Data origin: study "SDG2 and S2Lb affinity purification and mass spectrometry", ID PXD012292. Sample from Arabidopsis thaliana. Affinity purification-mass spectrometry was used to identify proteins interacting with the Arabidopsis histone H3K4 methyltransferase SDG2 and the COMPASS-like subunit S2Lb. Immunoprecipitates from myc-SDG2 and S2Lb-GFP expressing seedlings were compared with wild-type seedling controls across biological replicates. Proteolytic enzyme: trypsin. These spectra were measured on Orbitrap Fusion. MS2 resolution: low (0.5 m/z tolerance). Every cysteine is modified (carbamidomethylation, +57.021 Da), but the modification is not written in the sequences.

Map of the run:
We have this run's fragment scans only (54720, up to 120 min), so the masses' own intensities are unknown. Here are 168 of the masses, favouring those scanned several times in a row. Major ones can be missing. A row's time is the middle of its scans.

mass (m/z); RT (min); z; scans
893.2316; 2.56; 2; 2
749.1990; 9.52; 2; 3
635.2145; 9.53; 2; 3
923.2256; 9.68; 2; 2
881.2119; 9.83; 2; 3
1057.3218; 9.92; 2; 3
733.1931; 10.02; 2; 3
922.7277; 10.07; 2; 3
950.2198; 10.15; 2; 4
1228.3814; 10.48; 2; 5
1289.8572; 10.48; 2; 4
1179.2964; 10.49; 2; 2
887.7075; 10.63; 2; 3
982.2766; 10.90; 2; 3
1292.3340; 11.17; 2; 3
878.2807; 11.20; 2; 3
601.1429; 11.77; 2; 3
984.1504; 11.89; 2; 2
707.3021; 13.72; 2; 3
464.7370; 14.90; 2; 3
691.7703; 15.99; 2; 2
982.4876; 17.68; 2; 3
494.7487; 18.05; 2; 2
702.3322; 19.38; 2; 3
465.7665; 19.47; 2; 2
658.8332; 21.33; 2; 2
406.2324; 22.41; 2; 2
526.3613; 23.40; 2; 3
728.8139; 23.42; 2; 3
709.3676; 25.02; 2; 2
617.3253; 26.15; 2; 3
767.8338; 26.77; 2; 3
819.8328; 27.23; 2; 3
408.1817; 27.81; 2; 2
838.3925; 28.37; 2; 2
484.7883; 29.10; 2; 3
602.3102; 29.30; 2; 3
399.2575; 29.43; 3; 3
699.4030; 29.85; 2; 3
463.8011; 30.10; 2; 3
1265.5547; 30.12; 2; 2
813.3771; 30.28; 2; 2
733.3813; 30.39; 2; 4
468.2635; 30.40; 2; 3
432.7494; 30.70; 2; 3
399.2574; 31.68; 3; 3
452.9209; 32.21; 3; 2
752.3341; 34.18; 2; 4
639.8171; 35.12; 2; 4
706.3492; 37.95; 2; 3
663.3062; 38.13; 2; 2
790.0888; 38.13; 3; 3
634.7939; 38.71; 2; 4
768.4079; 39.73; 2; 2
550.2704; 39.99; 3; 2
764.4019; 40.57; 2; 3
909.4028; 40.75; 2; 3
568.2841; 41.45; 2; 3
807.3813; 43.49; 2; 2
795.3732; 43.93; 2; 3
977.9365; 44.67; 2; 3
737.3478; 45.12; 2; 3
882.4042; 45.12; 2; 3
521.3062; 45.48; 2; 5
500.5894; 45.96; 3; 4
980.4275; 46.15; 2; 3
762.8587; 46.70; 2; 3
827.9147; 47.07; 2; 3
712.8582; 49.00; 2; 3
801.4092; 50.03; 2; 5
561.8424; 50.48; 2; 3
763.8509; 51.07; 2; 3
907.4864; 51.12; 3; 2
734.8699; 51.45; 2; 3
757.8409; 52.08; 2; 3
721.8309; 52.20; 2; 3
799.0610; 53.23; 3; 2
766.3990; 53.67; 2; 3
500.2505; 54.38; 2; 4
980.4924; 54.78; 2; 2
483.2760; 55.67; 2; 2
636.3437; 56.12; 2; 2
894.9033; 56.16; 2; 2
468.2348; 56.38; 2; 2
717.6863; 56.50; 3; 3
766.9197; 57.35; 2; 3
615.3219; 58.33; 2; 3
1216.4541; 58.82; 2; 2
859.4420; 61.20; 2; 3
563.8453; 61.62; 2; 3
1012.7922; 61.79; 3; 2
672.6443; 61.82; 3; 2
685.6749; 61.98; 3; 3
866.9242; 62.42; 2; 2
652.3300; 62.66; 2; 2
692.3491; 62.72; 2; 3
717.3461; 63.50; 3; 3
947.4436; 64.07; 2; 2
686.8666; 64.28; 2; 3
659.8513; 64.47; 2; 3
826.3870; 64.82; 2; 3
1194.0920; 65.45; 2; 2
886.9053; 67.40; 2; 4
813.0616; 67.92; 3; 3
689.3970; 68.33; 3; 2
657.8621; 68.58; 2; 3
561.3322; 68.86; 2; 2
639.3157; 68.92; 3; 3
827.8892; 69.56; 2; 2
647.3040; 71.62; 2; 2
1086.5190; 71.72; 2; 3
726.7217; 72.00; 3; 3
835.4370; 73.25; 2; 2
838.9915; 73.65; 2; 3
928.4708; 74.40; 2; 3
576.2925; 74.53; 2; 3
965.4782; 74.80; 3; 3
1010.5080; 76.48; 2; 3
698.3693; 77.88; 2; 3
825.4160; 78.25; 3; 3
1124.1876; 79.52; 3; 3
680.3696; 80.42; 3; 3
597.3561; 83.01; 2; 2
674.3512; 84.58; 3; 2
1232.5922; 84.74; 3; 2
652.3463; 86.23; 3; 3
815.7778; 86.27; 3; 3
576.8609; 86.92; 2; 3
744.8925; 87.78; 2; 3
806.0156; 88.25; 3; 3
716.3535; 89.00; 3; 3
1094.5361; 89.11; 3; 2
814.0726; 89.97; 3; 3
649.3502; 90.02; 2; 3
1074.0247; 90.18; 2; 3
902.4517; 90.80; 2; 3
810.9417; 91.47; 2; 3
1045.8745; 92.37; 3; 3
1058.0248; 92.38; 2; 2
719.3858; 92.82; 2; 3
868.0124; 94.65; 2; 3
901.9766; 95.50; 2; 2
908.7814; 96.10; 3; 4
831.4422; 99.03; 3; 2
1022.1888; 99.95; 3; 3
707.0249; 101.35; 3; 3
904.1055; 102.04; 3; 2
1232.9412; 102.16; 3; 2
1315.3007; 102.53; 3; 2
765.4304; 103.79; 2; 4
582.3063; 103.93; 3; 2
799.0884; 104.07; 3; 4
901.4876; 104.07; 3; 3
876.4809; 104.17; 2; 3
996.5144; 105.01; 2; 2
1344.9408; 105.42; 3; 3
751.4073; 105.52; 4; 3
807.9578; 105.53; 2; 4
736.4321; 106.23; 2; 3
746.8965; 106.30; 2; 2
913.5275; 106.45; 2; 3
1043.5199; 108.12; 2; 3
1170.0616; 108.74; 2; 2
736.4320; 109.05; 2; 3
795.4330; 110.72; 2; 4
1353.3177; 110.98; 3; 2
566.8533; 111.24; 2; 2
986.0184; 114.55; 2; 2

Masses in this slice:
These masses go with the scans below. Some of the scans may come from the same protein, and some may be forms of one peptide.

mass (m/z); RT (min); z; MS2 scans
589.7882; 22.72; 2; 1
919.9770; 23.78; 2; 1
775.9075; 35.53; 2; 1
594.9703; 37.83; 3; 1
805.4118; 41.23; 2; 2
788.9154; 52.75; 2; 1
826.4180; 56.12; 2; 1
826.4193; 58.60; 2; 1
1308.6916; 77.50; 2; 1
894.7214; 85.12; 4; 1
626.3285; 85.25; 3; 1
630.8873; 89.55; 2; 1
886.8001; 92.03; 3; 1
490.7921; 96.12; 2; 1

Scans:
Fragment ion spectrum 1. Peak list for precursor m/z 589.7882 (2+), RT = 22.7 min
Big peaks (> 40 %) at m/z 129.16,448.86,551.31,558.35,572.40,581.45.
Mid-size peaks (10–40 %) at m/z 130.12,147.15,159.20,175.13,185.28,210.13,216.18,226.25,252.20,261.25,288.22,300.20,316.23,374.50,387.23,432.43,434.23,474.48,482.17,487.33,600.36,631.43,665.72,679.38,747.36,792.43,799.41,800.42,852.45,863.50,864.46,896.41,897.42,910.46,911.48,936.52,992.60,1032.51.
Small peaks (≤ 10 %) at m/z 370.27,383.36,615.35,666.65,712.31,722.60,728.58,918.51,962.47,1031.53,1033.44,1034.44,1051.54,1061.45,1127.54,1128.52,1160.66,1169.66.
Labelled peaks:
| m/z | ion |
|---|---|
| 147.15 | y1 +K |
| 551.31 | y4 +PCM[Oxidation] |
| 679.38 | y5 +K |
| 792.43 | y6 +L |
| 863.50 | y7 +A |
| 432.43 | y7^2+ |
| 992.60 | y8 +E |
| 316.23 | b2 +WE |
| 387.23 | b3 +A |
| 1032.51 | b8 |
| 129.16 | y1-18 |
| 288.22 | a2 |
| 600.36 | a5 |
| 864.46 | y7 isotope |
| 1033.44 | b8 isotope |
Possible identities:
1) WEALKPCM[Oxidation]K [0.99]
Protein: Large ribosomal subunit protein uL10c (RPL10, Q9FY50)

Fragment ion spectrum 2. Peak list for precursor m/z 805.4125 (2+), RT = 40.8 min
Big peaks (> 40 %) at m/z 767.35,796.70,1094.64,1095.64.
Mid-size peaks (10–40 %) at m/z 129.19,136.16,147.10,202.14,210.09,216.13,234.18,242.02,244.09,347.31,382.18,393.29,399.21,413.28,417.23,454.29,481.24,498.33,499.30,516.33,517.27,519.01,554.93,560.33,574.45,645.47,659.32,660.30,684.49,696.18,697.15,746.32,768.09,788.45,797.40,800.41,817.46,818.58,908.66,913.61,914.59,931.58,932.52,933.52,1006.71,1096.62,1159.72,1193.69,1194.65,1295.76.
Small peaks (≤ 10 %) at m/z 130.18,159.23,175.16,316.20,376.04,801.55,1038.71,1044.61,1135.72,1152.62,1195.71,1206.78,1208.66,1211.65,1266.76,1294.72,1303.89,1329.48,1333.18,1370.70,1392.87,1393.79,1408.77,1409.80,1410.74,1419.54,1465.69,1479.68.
Labelled peaks:
| m/z | ion |
|---|---|
| 147.10 | y1 +K |
| 234.18 | y2 +S |
| 347.31 | y3 +I |
| 574.45 | y6 +GGI |
| 645.47 | y7 +A |
| 817.46 | y9 +AT |
| 931.58 | y10 +N |
| 1094.64 | y11 +Y |
| 1193.69 | y12 +V |
| 1294.72 | y13 +T |
| 1408.77 | y14 +N |
| 202.14 | b2 +SN |
| 316.20 | b3 +N |
| 417.23 | b4 +T |
| 516.33 | b5 +V |
| 129.19 | y1-18 |
| 216.13 | y2-18 |
| 913.61 | y10-18 |
| 399.21 | b4-18 |
| 498.33 | b5-18 |
| 796.70 | p-18^2+ |
| 797.40 | p-17^2+ |
| 136.16 | imm Y |
| 818.58 | y9 isotope |
| 932.52 | y10 isotope |
| 1095.64 | y11 isotope |
| 1194.65 | y12 isotope |
| 1409.80 | y14 isotope |
Possible identities:
1) SNNTVYNATAGGIISK [0.99]
Protein: Cytochrome f (petA, P56771)

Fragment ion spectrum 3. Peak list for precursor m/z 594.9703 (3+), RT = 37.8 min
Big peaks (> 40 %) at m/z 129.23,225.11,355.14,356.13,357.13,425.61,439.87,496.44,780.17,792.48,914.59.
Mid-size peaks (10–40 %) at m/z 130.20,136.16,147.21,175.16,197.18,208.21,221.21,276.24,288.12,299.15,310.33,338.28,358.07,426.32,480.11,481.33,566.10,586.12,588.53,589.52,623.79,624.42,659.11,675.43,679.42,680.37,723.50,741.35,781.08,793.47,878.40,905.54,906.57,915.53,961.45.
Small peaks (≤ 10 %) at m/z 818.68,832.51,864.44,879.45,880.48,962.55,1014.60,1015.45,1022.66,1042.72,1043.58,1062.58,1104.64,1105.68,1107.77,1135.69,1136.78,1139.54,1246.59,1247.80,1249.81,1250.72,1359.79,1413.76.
Labelled peaks:
| m/z | ion |
|---|---|
| 147.21 | y1 +K |
| 310.33 | y2 +Y |
| 679.42 | y6 |
| 792.48 | y7 +L |
| 905.54 | y8 +L |
| 1042.72 | y9 +H |
| 659.11 | y11^2+ +NC |
| 723.50 | y12^2+ +E |
| 780.17 | y13^2+ +L |
| 566.10 | y14^3+ +H |
| 225.11 | b2 +SH |
| 338.28 | b3 +L |
| 741.35 | b6 +ENC |
| 878.40 | b7 +H |
| 496.44 | b8^2+ +L |
| 1104.64 | b9 +L |
| 588.53 | b10^2+ +A |
| 1246.59 | b11 +A |
| 623.79 | b11^2+ |
| 1359.79 | b12 +I |
| 129.23 | y1-18 |
| 197.18 | a2 |
| 439.87 | b7^2+ or y11^3+ |
| 136.16 | imm Y |
| 793.47 | y7 isotope |
| 879.45 | b7 isotope |
| 906.57 | y8 isotope |
| 1105.68 | b9 isotope |
Possible identities:
1) SHLENCHLLAAINYK [0.99]
Protein: Large ribosomal subunit protein uL10c (RPL10, Q9FY50)

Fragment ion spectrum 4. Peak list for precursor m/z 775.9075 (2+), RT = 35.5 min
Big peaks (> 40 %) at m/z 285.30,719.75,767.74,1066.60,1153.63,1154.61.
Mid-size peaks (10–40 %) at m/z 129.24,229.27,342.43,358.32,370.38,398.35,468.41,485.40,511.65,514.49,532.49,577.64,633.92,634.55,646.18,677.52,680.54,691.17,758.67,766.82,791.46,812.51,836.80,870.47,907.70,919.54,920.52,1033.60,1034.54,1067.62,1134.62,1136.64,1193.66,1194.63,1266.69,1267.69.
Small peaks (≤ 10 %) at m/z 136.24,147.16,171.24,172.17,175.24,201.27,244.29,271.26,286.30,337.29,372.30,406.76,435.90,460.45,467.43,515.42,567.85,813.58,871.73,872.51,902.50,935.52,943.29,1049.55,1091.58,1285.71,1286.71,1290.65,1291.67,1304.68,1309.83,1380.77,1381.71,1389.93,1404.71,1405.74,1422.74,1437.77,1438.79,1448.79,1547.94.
Labelled peaks:
| m/z | ion |
|---|---|
| 147.16 | y1 +K |
| 358.32 | y3 +PN |
| 514.49 | y4 +R |
| 677.52 | y5 +Y |
| 791.46 | y6 +N |
| 919.54 | y7 +Q |
| 460.45 | y7^2+ |
| 1066.60 | y8 +F |
| 1153.63 | y9 +S |
| 577.64 | y9^2+ |
| 1266.69 | y10 +L |
| 633.92 | y10^2+ |
| 1380.77 | y11 +N |
| 691.17 | y11^2+ |
| 1437.77 | y12 +G |
| 719.75 | y12^2+ |
| 171.24 | b2 +IG |
| 285.30 | b3 +N |
| 398.35 | b4 +L |
| 485.40 | b5 +S |
| 1193.66 | b10 |
| 1290.65 | b11 +P |
| 1404.71 | b12 +N |
| 129.24 | y1-18 |
| 244.29 | y2-17 |
| 902.50 | y7-17 |
| 1049.55 | y8-17 |
| 1136.64 | y9-17 |
| 467.43 | b5-18 |
| 468.41 | b5-17 |
| 370.38 | a4 |
| 766.82 | p-18^2+ |
| 136.24 | imm Y |
| 515.42 | y4 isotope |
| 920.52 | y7 isotope |
| 1067.62 | y8 isotope |
| 1154.61 | y9 isotope |
| 1194.63 | b10 isotope |
| 1267.69 | y10 isotope |
| 1291.67 | b11 isotope |
| 1381.71 | y11 isotope |
| 1405.74 | b12 isotope |
| 1438.79 | y12 isotope |
Possible identities:
1) IGNLSFQNYRPNK [0.99]
Protein: Cytochrome f (petA, P56771)

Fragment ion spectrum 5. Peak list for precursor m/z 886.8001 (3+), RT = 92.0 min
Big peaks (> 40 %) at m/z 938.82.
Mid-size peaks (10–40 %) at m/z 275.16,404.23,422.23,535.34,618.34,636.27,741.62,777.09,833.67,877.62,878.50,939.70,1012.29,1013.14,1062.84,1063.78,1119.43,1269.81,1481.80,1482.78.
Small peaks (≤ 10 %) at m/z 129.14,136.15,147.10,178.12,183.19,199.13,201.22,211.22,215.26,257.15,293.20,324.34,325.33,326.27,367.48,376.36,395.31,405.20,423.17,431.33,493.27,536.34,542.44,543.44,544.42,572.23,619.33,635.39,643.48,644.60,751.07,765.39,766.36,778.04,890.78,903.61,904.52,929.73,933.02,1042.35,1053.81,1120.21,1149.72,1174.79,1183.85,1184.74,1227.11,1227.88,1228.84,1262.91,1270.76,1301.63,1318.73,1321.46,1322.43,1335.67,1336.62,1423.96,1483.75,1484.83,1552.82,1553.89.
Labelled peaks:
| m/z | ion |
|---|---|
| 643.48 | y5 |
| 1269.81 | y11 |
| 635.39 | y11^2+ |
| 1481.80 | y13 +PD |
| 741.62 | y13^2+ |
| 1552.82 | y14 +A |
| 777.09 | y14^2+ |
| 833.67 | y15^2+ +L |
| 938.82 | y17^2+ +PI |
| 1012.29 | y18^2+ +F |
| 1062.84 | y19^2+ +T |
| 1119.43 | y20^2+ +I |
| 1183.85 | y21^2+ +E |
| 293.20 | b2 +[Acetyl]-YS |
| 422.23 | b3 +E |
| 535.34 | b4 +I |
| 636.27 | b5 +T |
| 129.14 | y1-18 |
| 1174.79 | y21-18^2+ |
| 275.16 | b2-18 |
| 404.23 | b3-18 |
| 618.34 | b5-18 |
| 765.39 | b6-18 |
| 178.12 | a1 |
| 1149.72 | a10 |
| 136.15 | imm Y |
| 405.20 | b3-18 isotope |
| 423.17 | b3 isotope |
| 536.34 | b4 isotope |
| 619.33 | b5-18 isotope |
| 1270.76 | y11 isotope |
| 1482.78 | y13 isotope |
Possible identities:
1) [Acetyl]-YSEITFPILAPDPATNKDVHFLK [0.85]
2) other [0.15]
Protein: Cytochrome f (petA, P56771)

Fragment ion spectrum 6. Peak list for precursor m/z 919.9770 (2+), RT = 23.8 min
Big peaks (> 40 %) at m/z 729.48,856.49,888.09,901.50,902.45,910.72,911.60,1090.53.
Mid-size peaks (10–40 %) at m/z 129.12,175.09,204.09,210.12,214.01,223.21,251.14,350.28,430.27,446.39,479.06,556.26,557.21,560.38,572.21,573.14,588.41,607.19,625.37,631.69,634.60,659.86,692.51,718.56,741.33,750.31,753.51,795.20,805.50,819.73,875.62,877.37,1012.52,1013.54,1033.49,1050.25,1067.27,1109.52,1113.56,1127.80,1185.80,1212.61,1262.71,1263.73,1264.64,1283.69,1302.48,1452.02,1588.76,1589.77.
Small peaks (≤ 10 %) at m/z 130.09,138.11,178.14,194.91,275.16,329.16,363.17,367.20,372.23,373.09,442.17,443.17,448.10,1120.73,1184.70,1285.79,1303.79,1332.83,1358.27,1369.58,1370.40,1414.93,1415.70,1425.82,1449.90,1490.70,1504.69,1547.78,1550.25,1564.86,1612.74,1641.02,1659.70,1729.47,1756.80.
Labelled peaks:
| m/z | ion |
|---|---|
| 275.16 | y2 +KK |
| 556.26 | y5 +PAL |
| 856.49 | y8 +NDA |
| 1012.52 | y10 +GV |
| 1127.80 | y11 +D |
| 1184.70 | y12 +G |
| 1285.79 | y13 +T |
| 1588.76 | y16 +VGM[Oxidation] |
| 795.20 | y16^2+ |
| 251.14 | b2 +HI |
| 350.28 | b3 +V |
| 1212.61 | b12 |
| 1283.69 | b13 +A |
| 1564.86 | b16 +PAL |
| 129.12 | y1-18 |
| 442.17 | y4-17 |
| 1109.52 | y11-18 |
| 1547.78 | b16-17 |
| 223.21 | a2 |
| 910.72 | p-18^2+ |
Possible identities:
1) HIVGM[Oxidation]TGDGVNDAPALKK [0.99]
Protein: ATPase 2, plasma membrane-type (AHA2, P19456) (or a close relative)

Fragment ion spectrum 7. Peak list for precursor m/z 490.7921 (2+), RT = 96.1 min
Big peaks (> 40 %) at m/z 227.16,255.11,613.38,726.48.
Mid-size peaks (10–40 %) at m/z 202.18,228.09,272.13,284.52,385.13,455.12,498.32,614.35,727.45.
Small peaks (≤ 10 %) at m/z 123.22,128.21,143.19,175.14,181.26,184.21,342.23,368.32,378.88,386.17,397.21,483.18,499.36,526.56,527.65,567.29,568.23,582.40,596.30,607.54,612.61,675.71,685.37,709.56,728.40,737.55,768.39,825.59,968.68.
Labelled peaks:
| m/z | ion |
|---|---|
| 175.14 | y1 +R |
| 272.13 | y2 +P |
| 385.13 | y3 +I |
| 498.32 | y4 +I |
| 613.38 | y5 +D |
| 726.48 | y6 +I |
| 255.11 | b2 +[Delta:H(2)C(2)]-EV |
| 483.18 | b4 +ID |
| 227.16 | a2 |
| 568.23 | a5 |
| 386.17 | y3 isotope |
| 499.36 | y4 isotope |
| 614.35 | y5 isotope |
| 727.45 | y6 isotope |
Possible identities:
1) [Delta:H(2)C(2)]-EVIDIIPR [0.90]
Protein: Cytochrome f (petA, P56771)

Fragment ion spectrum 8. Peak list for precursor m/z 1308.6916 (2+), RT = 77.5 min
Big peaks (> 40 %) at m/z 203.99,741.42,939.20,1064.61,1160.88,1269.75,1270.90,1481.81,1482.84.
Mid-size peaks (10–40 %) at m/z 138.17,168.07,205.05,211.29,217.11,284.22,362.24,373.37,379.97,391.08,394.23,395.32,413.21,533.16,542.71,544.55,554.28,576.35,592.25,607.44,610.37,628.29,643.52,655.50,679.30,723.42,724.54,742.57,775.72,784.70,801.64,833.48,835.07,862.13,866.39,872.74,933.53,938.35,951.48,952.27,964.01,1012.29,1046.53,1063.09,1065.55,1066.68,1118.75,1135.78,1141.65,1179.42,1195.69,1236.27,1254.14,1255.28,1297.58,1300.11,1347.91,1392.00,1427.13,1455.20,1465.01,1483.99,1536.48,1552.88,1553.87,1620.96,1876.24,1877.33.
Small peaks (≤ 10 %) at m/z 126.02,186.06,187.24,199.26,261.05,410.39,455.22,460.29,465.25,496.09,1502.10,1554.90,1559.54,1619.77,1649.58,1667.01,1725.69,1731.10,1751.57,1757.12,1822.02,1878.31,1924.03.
Compared with scan 5, this peptide measures about 42.01 Da lighter. Shared peaks include scan 5's y5, y11, y13, y14, y15^2+, y17^2+ and y18^2+.
Labelled peaks:
| m/z | ion |
|---|---|
| 643.52 | y5 |
| 1269.75 | y11 |
| 1481.81 | y13 +PD |
| 1552.88 | y14 +A |
| 833.48 | y15^2+ +L |
| 938.35 | y17^2+ +PI |
| 1012.29 | y18^2+ +F |
| 741.42 | b6 |
| 951.48 | b8 +PI |
| 1064.61 | b9 +L |
| 1135.78 | b10 +A |
| 1731.10 | b16 |
| 1179.42 | b21^2+ |
| 362.24 | b3-18 |
| 576.35 | b5-18 |
| 723.42 | b6-18 |
| 933.53 | b8-18 |
| 1046.53 | b9-18 |
| 465.25 | a4 |
| 1300.11 | p-18^2+ |
| 742.57 | b6 isotope |
| 1065.55 | b9 isotope |
| 1270.90 | y11 isotope |
| 1482.84 | y13 isotope |
Possible identities:
1) YSEITFPILAPDPATNKDVHFLK [0.99]
Protein: Cytochrome f (petA, P56771)

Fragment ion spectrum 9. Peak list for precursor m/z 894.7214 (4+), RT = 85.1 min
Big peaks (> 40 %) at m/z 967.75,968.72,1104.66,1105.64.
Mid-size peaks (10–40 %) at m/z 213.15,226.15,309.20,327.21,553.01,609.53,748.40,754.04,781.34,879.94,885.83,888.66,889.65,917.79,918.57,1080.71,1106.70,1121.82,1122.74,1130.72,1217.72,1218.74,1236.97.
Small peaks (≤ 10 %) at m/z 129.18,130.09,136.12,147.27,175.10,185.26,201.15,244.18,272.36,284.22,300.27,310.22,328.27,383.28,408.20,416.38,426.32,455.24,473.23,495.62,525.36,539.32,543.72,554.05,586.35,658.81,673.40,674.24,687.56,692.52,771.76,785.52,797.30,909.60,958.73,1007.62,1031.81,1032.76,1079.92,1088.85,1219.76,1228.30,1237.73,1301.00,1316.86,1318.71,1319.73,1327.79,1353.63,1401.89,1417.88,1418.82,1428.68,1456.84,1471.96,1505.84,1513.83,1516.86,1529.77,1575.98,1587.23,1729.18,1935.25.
Labelled peaks:
| m/z | ion |
|---|---|
| 147.27 | y1 +K |
| 416.38 | y4 +AVV |
| 692.52 | y6 +FE |
| 1007.62 | y9 +DTV |
| 1104.66 | y10 +P |
| 553.01 | y10^2+ |
| 1217.72 | y11 +L |
| 609.53 | y11^2+ |
| 1316.86 | y12 +V |
| 1417.88 | y13 +T |
| 213.15 | b2 +IV |
| 797.30 | b14^2+ |
| 917.79 | b16^2+ +IE |
| 967.75 | b17^2+ +V |
| 1079.92 | b19^2+ +PQ |
| 1130.72 | b20^2+ +T |
| 754.04 | b20^3+ |
| 1236.97 | b22^2+ +VL |
| 129.18 | y1-18 |
| 130.09 | y1-17 |
| 327.21 | y3-18 |
| 426.32 | b4-18 |
| 958.73 | b17-18^2+ |
| 185.26 | a2 |
| 1121.82 | b20-18^2+ or y30^3+ |
| 1105.64 | y10 isotope |
| 1218.74 | y11 isotope |
| 1418.82 | y13 isotope |
Possible identities:
1) IVCANCHLANKPVDIEVPQTVLPDTVFEAVVK [0.90]
Protein: Cytochrome f (petA, P56771)

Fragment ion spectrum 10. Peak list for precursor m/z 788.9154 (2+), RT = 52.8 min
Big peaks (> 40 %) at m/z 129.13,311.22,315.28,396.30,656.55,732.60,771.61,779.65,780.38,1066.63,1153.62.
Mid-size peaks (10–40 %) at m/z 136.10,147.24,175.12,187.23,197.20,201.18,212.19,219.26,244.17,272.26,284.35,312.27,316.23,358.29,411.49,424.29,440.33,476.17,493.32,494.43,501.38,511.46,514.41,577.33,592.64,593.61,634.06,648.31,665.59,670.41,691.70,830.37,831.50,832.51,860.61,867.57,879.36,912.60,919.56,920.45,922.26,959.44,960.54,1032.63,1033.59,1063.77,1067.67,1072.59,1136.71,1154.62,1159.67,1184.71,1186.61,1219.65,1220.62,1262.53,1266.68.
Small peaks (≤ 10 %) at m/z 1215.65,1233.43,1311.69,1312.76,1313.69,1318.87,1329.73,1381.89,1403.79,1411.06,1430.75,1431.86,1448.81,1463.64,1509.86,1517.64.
Labelled peaks: no ion series assigned
Possible identities: unassigned

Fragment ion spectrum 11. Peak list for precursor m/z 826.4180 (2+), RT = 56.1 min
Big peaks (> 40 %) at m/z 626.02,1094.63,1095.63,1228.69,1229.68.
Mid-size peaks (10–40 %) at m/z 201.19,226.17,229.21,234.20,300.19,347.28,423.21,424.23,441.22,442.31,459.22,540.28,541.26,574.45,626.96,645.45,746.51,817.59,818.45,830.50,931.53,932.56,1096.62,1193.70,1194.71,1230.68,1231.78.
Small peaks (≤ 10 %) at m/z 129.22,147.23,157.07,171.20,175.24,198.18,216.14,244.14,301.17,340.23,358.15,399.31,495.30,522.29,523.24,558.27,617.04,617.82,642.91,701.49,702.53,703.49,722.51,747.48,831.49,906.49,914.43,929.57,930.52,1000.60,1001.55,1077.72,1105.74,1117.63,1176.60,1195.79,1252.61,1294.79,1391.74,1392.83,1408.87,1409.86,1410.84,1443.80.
Compared with scan 2, the neutral mass is about 42.01 Da heavier. Recurring here: scan 2's y3, y6, y7, y10, y11, y12, y13 and y14. Shifted by that mass: scan 2's b2 to 244.14, b3 to 358.15, b4 to 459.22, b5 to 558.27.
Labelled peaks:
| m/z | ion |
|---|---|
| 147.23 | y1 +K |
| 234.20 | y2 +S |
| 347.28 | y3 +I |
| 574.45 | y6 +GGI |
| 645.45 | y7 +A |
| 746.51 | y8 +T |
| 931.53 | y10 +NA |
| 1094.63 | y11 +Y |
| 1193.70 | y12 +V |
| 1294.79 | y13 +T |
| 1408.87 | y14 +N |
| 244.14 | b2 +[Acetyl]-SN |
| 358.15 | b3 +N |
| 459.22 | b4 +T |
| 558.27 | b5 +V |
| 906.49 | b8 +YNA |
| 129.22 | y1-18 |
| 1176.60 | y12-17 |
| 1391.74 | y14-17 |
| 226.17 | b2-18 |
| 340.23 | b3-18 |
| 441.22 | b4-18 |
| 540.28 | b5-18 |
| 1117.63 | b11-18 |
| 747.48 | y8 isotope |
| 932.56 | y10 isotope |
| 1095.63 | y11 isotope |
| 1194.71 | y12 isotope |
| 1392.83 | y14-17 isotope |
| 1409.86 | y14 isotope |
Possible identities:
1) [Acetyl]-SNNTVYNATAGGIISK [0.85]
2) other [0.15]
Protein: Cytochrome f (petA, P56771)

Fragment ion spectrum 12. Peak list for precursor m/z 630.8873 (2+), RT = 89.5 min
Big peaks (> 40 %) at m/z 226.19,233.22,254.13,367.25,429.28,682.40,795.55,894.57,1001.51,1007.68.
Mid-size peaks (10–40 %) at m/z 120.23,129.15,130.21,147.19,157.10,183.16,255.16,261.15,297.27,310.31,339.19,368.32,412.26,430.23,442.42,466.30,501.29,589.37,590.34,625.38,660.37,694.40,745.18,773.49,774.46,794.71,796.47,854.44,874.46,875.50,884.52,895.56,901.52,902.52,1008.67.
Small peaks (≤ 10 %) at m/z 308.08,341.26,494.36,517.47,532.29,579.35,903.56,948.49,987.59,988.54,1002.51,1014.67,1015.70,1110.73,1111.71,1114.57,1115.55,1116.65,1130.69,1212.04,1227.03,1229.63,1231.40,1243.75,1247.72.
Labelled peaks:
| m/z | ion |
|---|---|
| 147.19 | y1 +K |
| 429.28 | y4 +PGQ |
| 625.38 | y6 +PV |
| 682.40 | y7 +G |
| 795.55 | y8 +I |
| 894.57 | y9 +V |
| 1007.68 | y10 +L |
| 254.13 | b2 +[Delta:H(2)C(2)]-NI |
| 367.25 | b3 +L |
| 466.30 | b4 +V |
| 579.35 | b5 +I |
| 1114.57 | b11 |
| 129.15 | y1-18 |
| 412.26 | y4-17 |
| 226.19 | a2 |
| 339.19 | a3 |
| 368.32 | b3 isotope |
| 430.23 | y4 isotope |
| 796.47 | y8 isotope |
| 895.56 | y9 isotope |
| 1008.67 | y10 isotope |
| 1115.55 | b11 isotope |
Possible identities:
1) [Delta:H(2)C(2)]-NILVIGPVPGQK [0.90]
Protein: Cytochrome f (petA, P56771)

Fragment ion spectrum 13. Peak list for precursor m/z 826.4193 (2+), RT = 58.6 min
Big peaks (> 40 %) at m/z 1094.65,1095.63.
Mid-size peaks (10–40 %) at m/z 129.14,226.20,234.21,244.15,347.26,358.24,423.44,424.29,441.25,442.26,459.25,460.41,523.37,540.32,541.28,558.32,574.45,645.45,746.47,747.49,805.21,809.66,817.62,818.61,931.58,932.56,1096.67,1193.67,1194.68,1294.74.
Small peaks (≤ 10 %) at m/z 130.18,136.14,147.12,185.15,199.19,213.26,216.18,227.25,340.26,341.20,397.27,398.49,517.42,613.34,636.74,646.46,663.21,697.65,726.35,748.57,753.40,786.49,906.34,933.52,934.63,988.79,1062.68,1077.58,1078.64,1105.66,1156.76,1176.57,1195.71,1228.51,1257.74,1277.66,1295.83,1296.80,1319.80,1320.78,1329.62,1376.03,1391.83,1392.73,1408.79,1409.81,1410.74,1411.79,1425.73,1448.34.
Same precursor as scan 11, but 2 min later. Shared peaks include that scan's y6, y7, y8, y10, y11, y12, y13 and y14.
Labelled peaks:
| m/z | ion |
|---|---|
| 147.12 | y1 +K |
| 234.21 | y2 +S |
| 347.26 | y3 +I |
| 460.41 | y4 +I |
| 517.42 | y5 +G |
| 574.45 | y6 +G |
| 645.45 | y7 +A |
| 746.47 | y8 +T |
| 931.58 | y10 +NA |
| 1094.65 | y11 +Y |
| 1193.67 | y12 +V |
| 1294.74 | y13 +T |
| 1408.79 | y14 +N |
| 244.15 | b2 +[Acetyl]-SN |
| 358.24 | b3 +N |
| 459.25 | b4 +T |
| 558.32 | b5 +V |
| 906.34 | b8 +YNA |
| 129.14 | y1-18 |
| 1077.58 | y11-17 |
| 1391.83 | y14-17 |
| 226.20 | b2-18 |
| 340.26 | b3-18 |
| 341.20 | b3-17 |
| 441.25 | b4-18 |
| 540.32 | b5-18 |
| 136.14 | imm Y |
| 646.46 | y7 isotope |
| 932.56 | y10 isotope |
| 1095.63 | y11 isotope |
| 1194.68 | y12 isotope |
| 1295.83 | y13 isotope |
| 1392.73 | y14-17 isotope |
| 1409.81 | y14 isotope |
Possible identities:
1) [Acetyl]-SNNTVYNATAGGIISK [0.65]
2) other [0.35]
Protein: Cytochrome f (petA, P56771), if the peptide is right

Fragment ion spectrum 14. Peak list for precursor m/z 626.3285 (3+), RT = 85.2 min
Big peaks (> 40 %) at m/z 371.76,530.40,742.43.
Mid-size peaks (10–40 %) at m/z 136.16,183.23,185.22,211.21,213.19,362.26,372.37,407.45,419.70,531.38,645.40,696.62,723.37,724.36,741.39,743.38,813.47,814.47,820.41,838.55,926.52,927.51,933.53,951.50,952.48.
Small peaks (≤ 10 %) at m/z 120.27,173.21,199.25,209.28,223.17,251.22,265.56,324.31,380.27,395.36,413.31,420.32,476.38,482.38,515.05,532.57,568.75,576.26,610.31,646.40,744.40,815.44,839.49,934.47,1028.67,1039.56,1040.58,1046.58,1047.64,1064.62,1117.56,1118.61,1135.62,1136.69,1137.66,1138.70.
Against scan 8, this peptide measures about 739.40 Da lighter. The peaks in common include scan 8's b6, b8, b9 and b10. Shifted by that mass: scan 8's y11 to 530.40 (y5 here), y13 to 742.43 (y7 here), y14 to 813.47 (y8 here).
Labelled peaks:
| m/z | ion |
|---|---|
| 362.26 | y3 +TNK |
| 530.40 | y5 +PA |
| 645.40 | y6 +D |
| 742.43 | y7 +P |
| 371.76 | y7^2+ |
| 813.47 | y8 +A |
| 407.45 | y8^2+ |
| 926.52 | y9 +L |
| 1039.56 | y10 +I |
| 1136.69 | y11 +P |
| 251.22 | b2 +YS |
| 380.27 | b3 +E |
| 741.39 | b6 +ITF |
| 838.55 | b7 +P |
| 951.50 | b8 +I |
| 476.38 | b8^2+ |
| 1064.62 | b9 +L |
| 1135.62 | b10 +A |
| 576.26 | b5-18 |
| 820.41 | b7-18 |
| 933.53 | b8-18 |
| 1046.58 | b9-18 |
| 223.17 | a2 |
| 120.27 | imm F |
| 136.16 | imm Y |
| 531.38 | y5 isotope |
| 743.38 | y7 isotope |
| 814.47 | y8 isotope |
| 839.49 | b7 isotope |
| 927.51 | y9 isotope |
| 934.47 | b8-18 isotope |
| 952.48 | b8 isotope |
| 1047.64 | b9-18 isotope |
| 1137.66 | y11 isotope |
Possible identities:
1) YSEITFPILAPDPATNK [0.99]
Protein: Cytochrome f (petA, P56771)

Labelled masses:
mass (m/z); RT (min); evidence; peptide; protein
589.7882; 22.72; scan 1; WEALKPCM[Oxidation]K; RPL10
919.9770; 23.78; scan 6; HIVGM[Oxidation]TGDGVNDAPALKK; AHA2 (or a close relative)
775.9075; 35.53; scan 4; IGNLSFQNYRPNK; petA
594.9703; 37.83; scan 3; SHLENCHLLAAINYK; RPL10
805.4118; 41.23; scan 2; SNNTVYNATAGGIISK; petA
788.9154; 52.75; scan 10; unassigned; -
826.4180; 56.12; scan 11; [Acetyl]-SNNTVYNATAGGIISK; petA
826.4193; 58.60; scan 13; [Acetyl]-SNNTVYNATAGGIISK (uncertain); petA, if the peptide is right
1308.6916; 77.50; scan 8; YSEITFPILAPDPATNKDVHFLK; petA
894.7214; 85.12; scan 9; IVCANCHLANKPVDIEVPQTVLPDTVFEAVVK; petA
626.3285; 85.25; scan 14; YSEITFPILAPDPATNK; petA
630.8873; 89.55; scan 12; [Delta:H(2)C(2)]-NILVIGPVPGQK; petA
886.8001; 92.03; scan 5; [Acetyl]-YSEITFPILAPDPATNKDVHFLK; petA
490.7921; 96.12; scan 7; [Delta:H(2)C(2)]-EVIDIIPR; petA

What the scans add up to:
- Scans 1 and 3: 2 peptides of Large ribosomal subunit protein uL10c (RPL10, Q9FY50). These scans cover residues 57-71 and 108-116 of its 220 residues.
- Scans 2, 4, 5, 7, 8, 9, 11, 12 and 14: 7 peptides of Cytochrome f (petA, P56771). These scans cover residues 54-85, 132-144, 146-180, 201-216 and 237-244 of its 320 residues. Scan 13 may belong here too.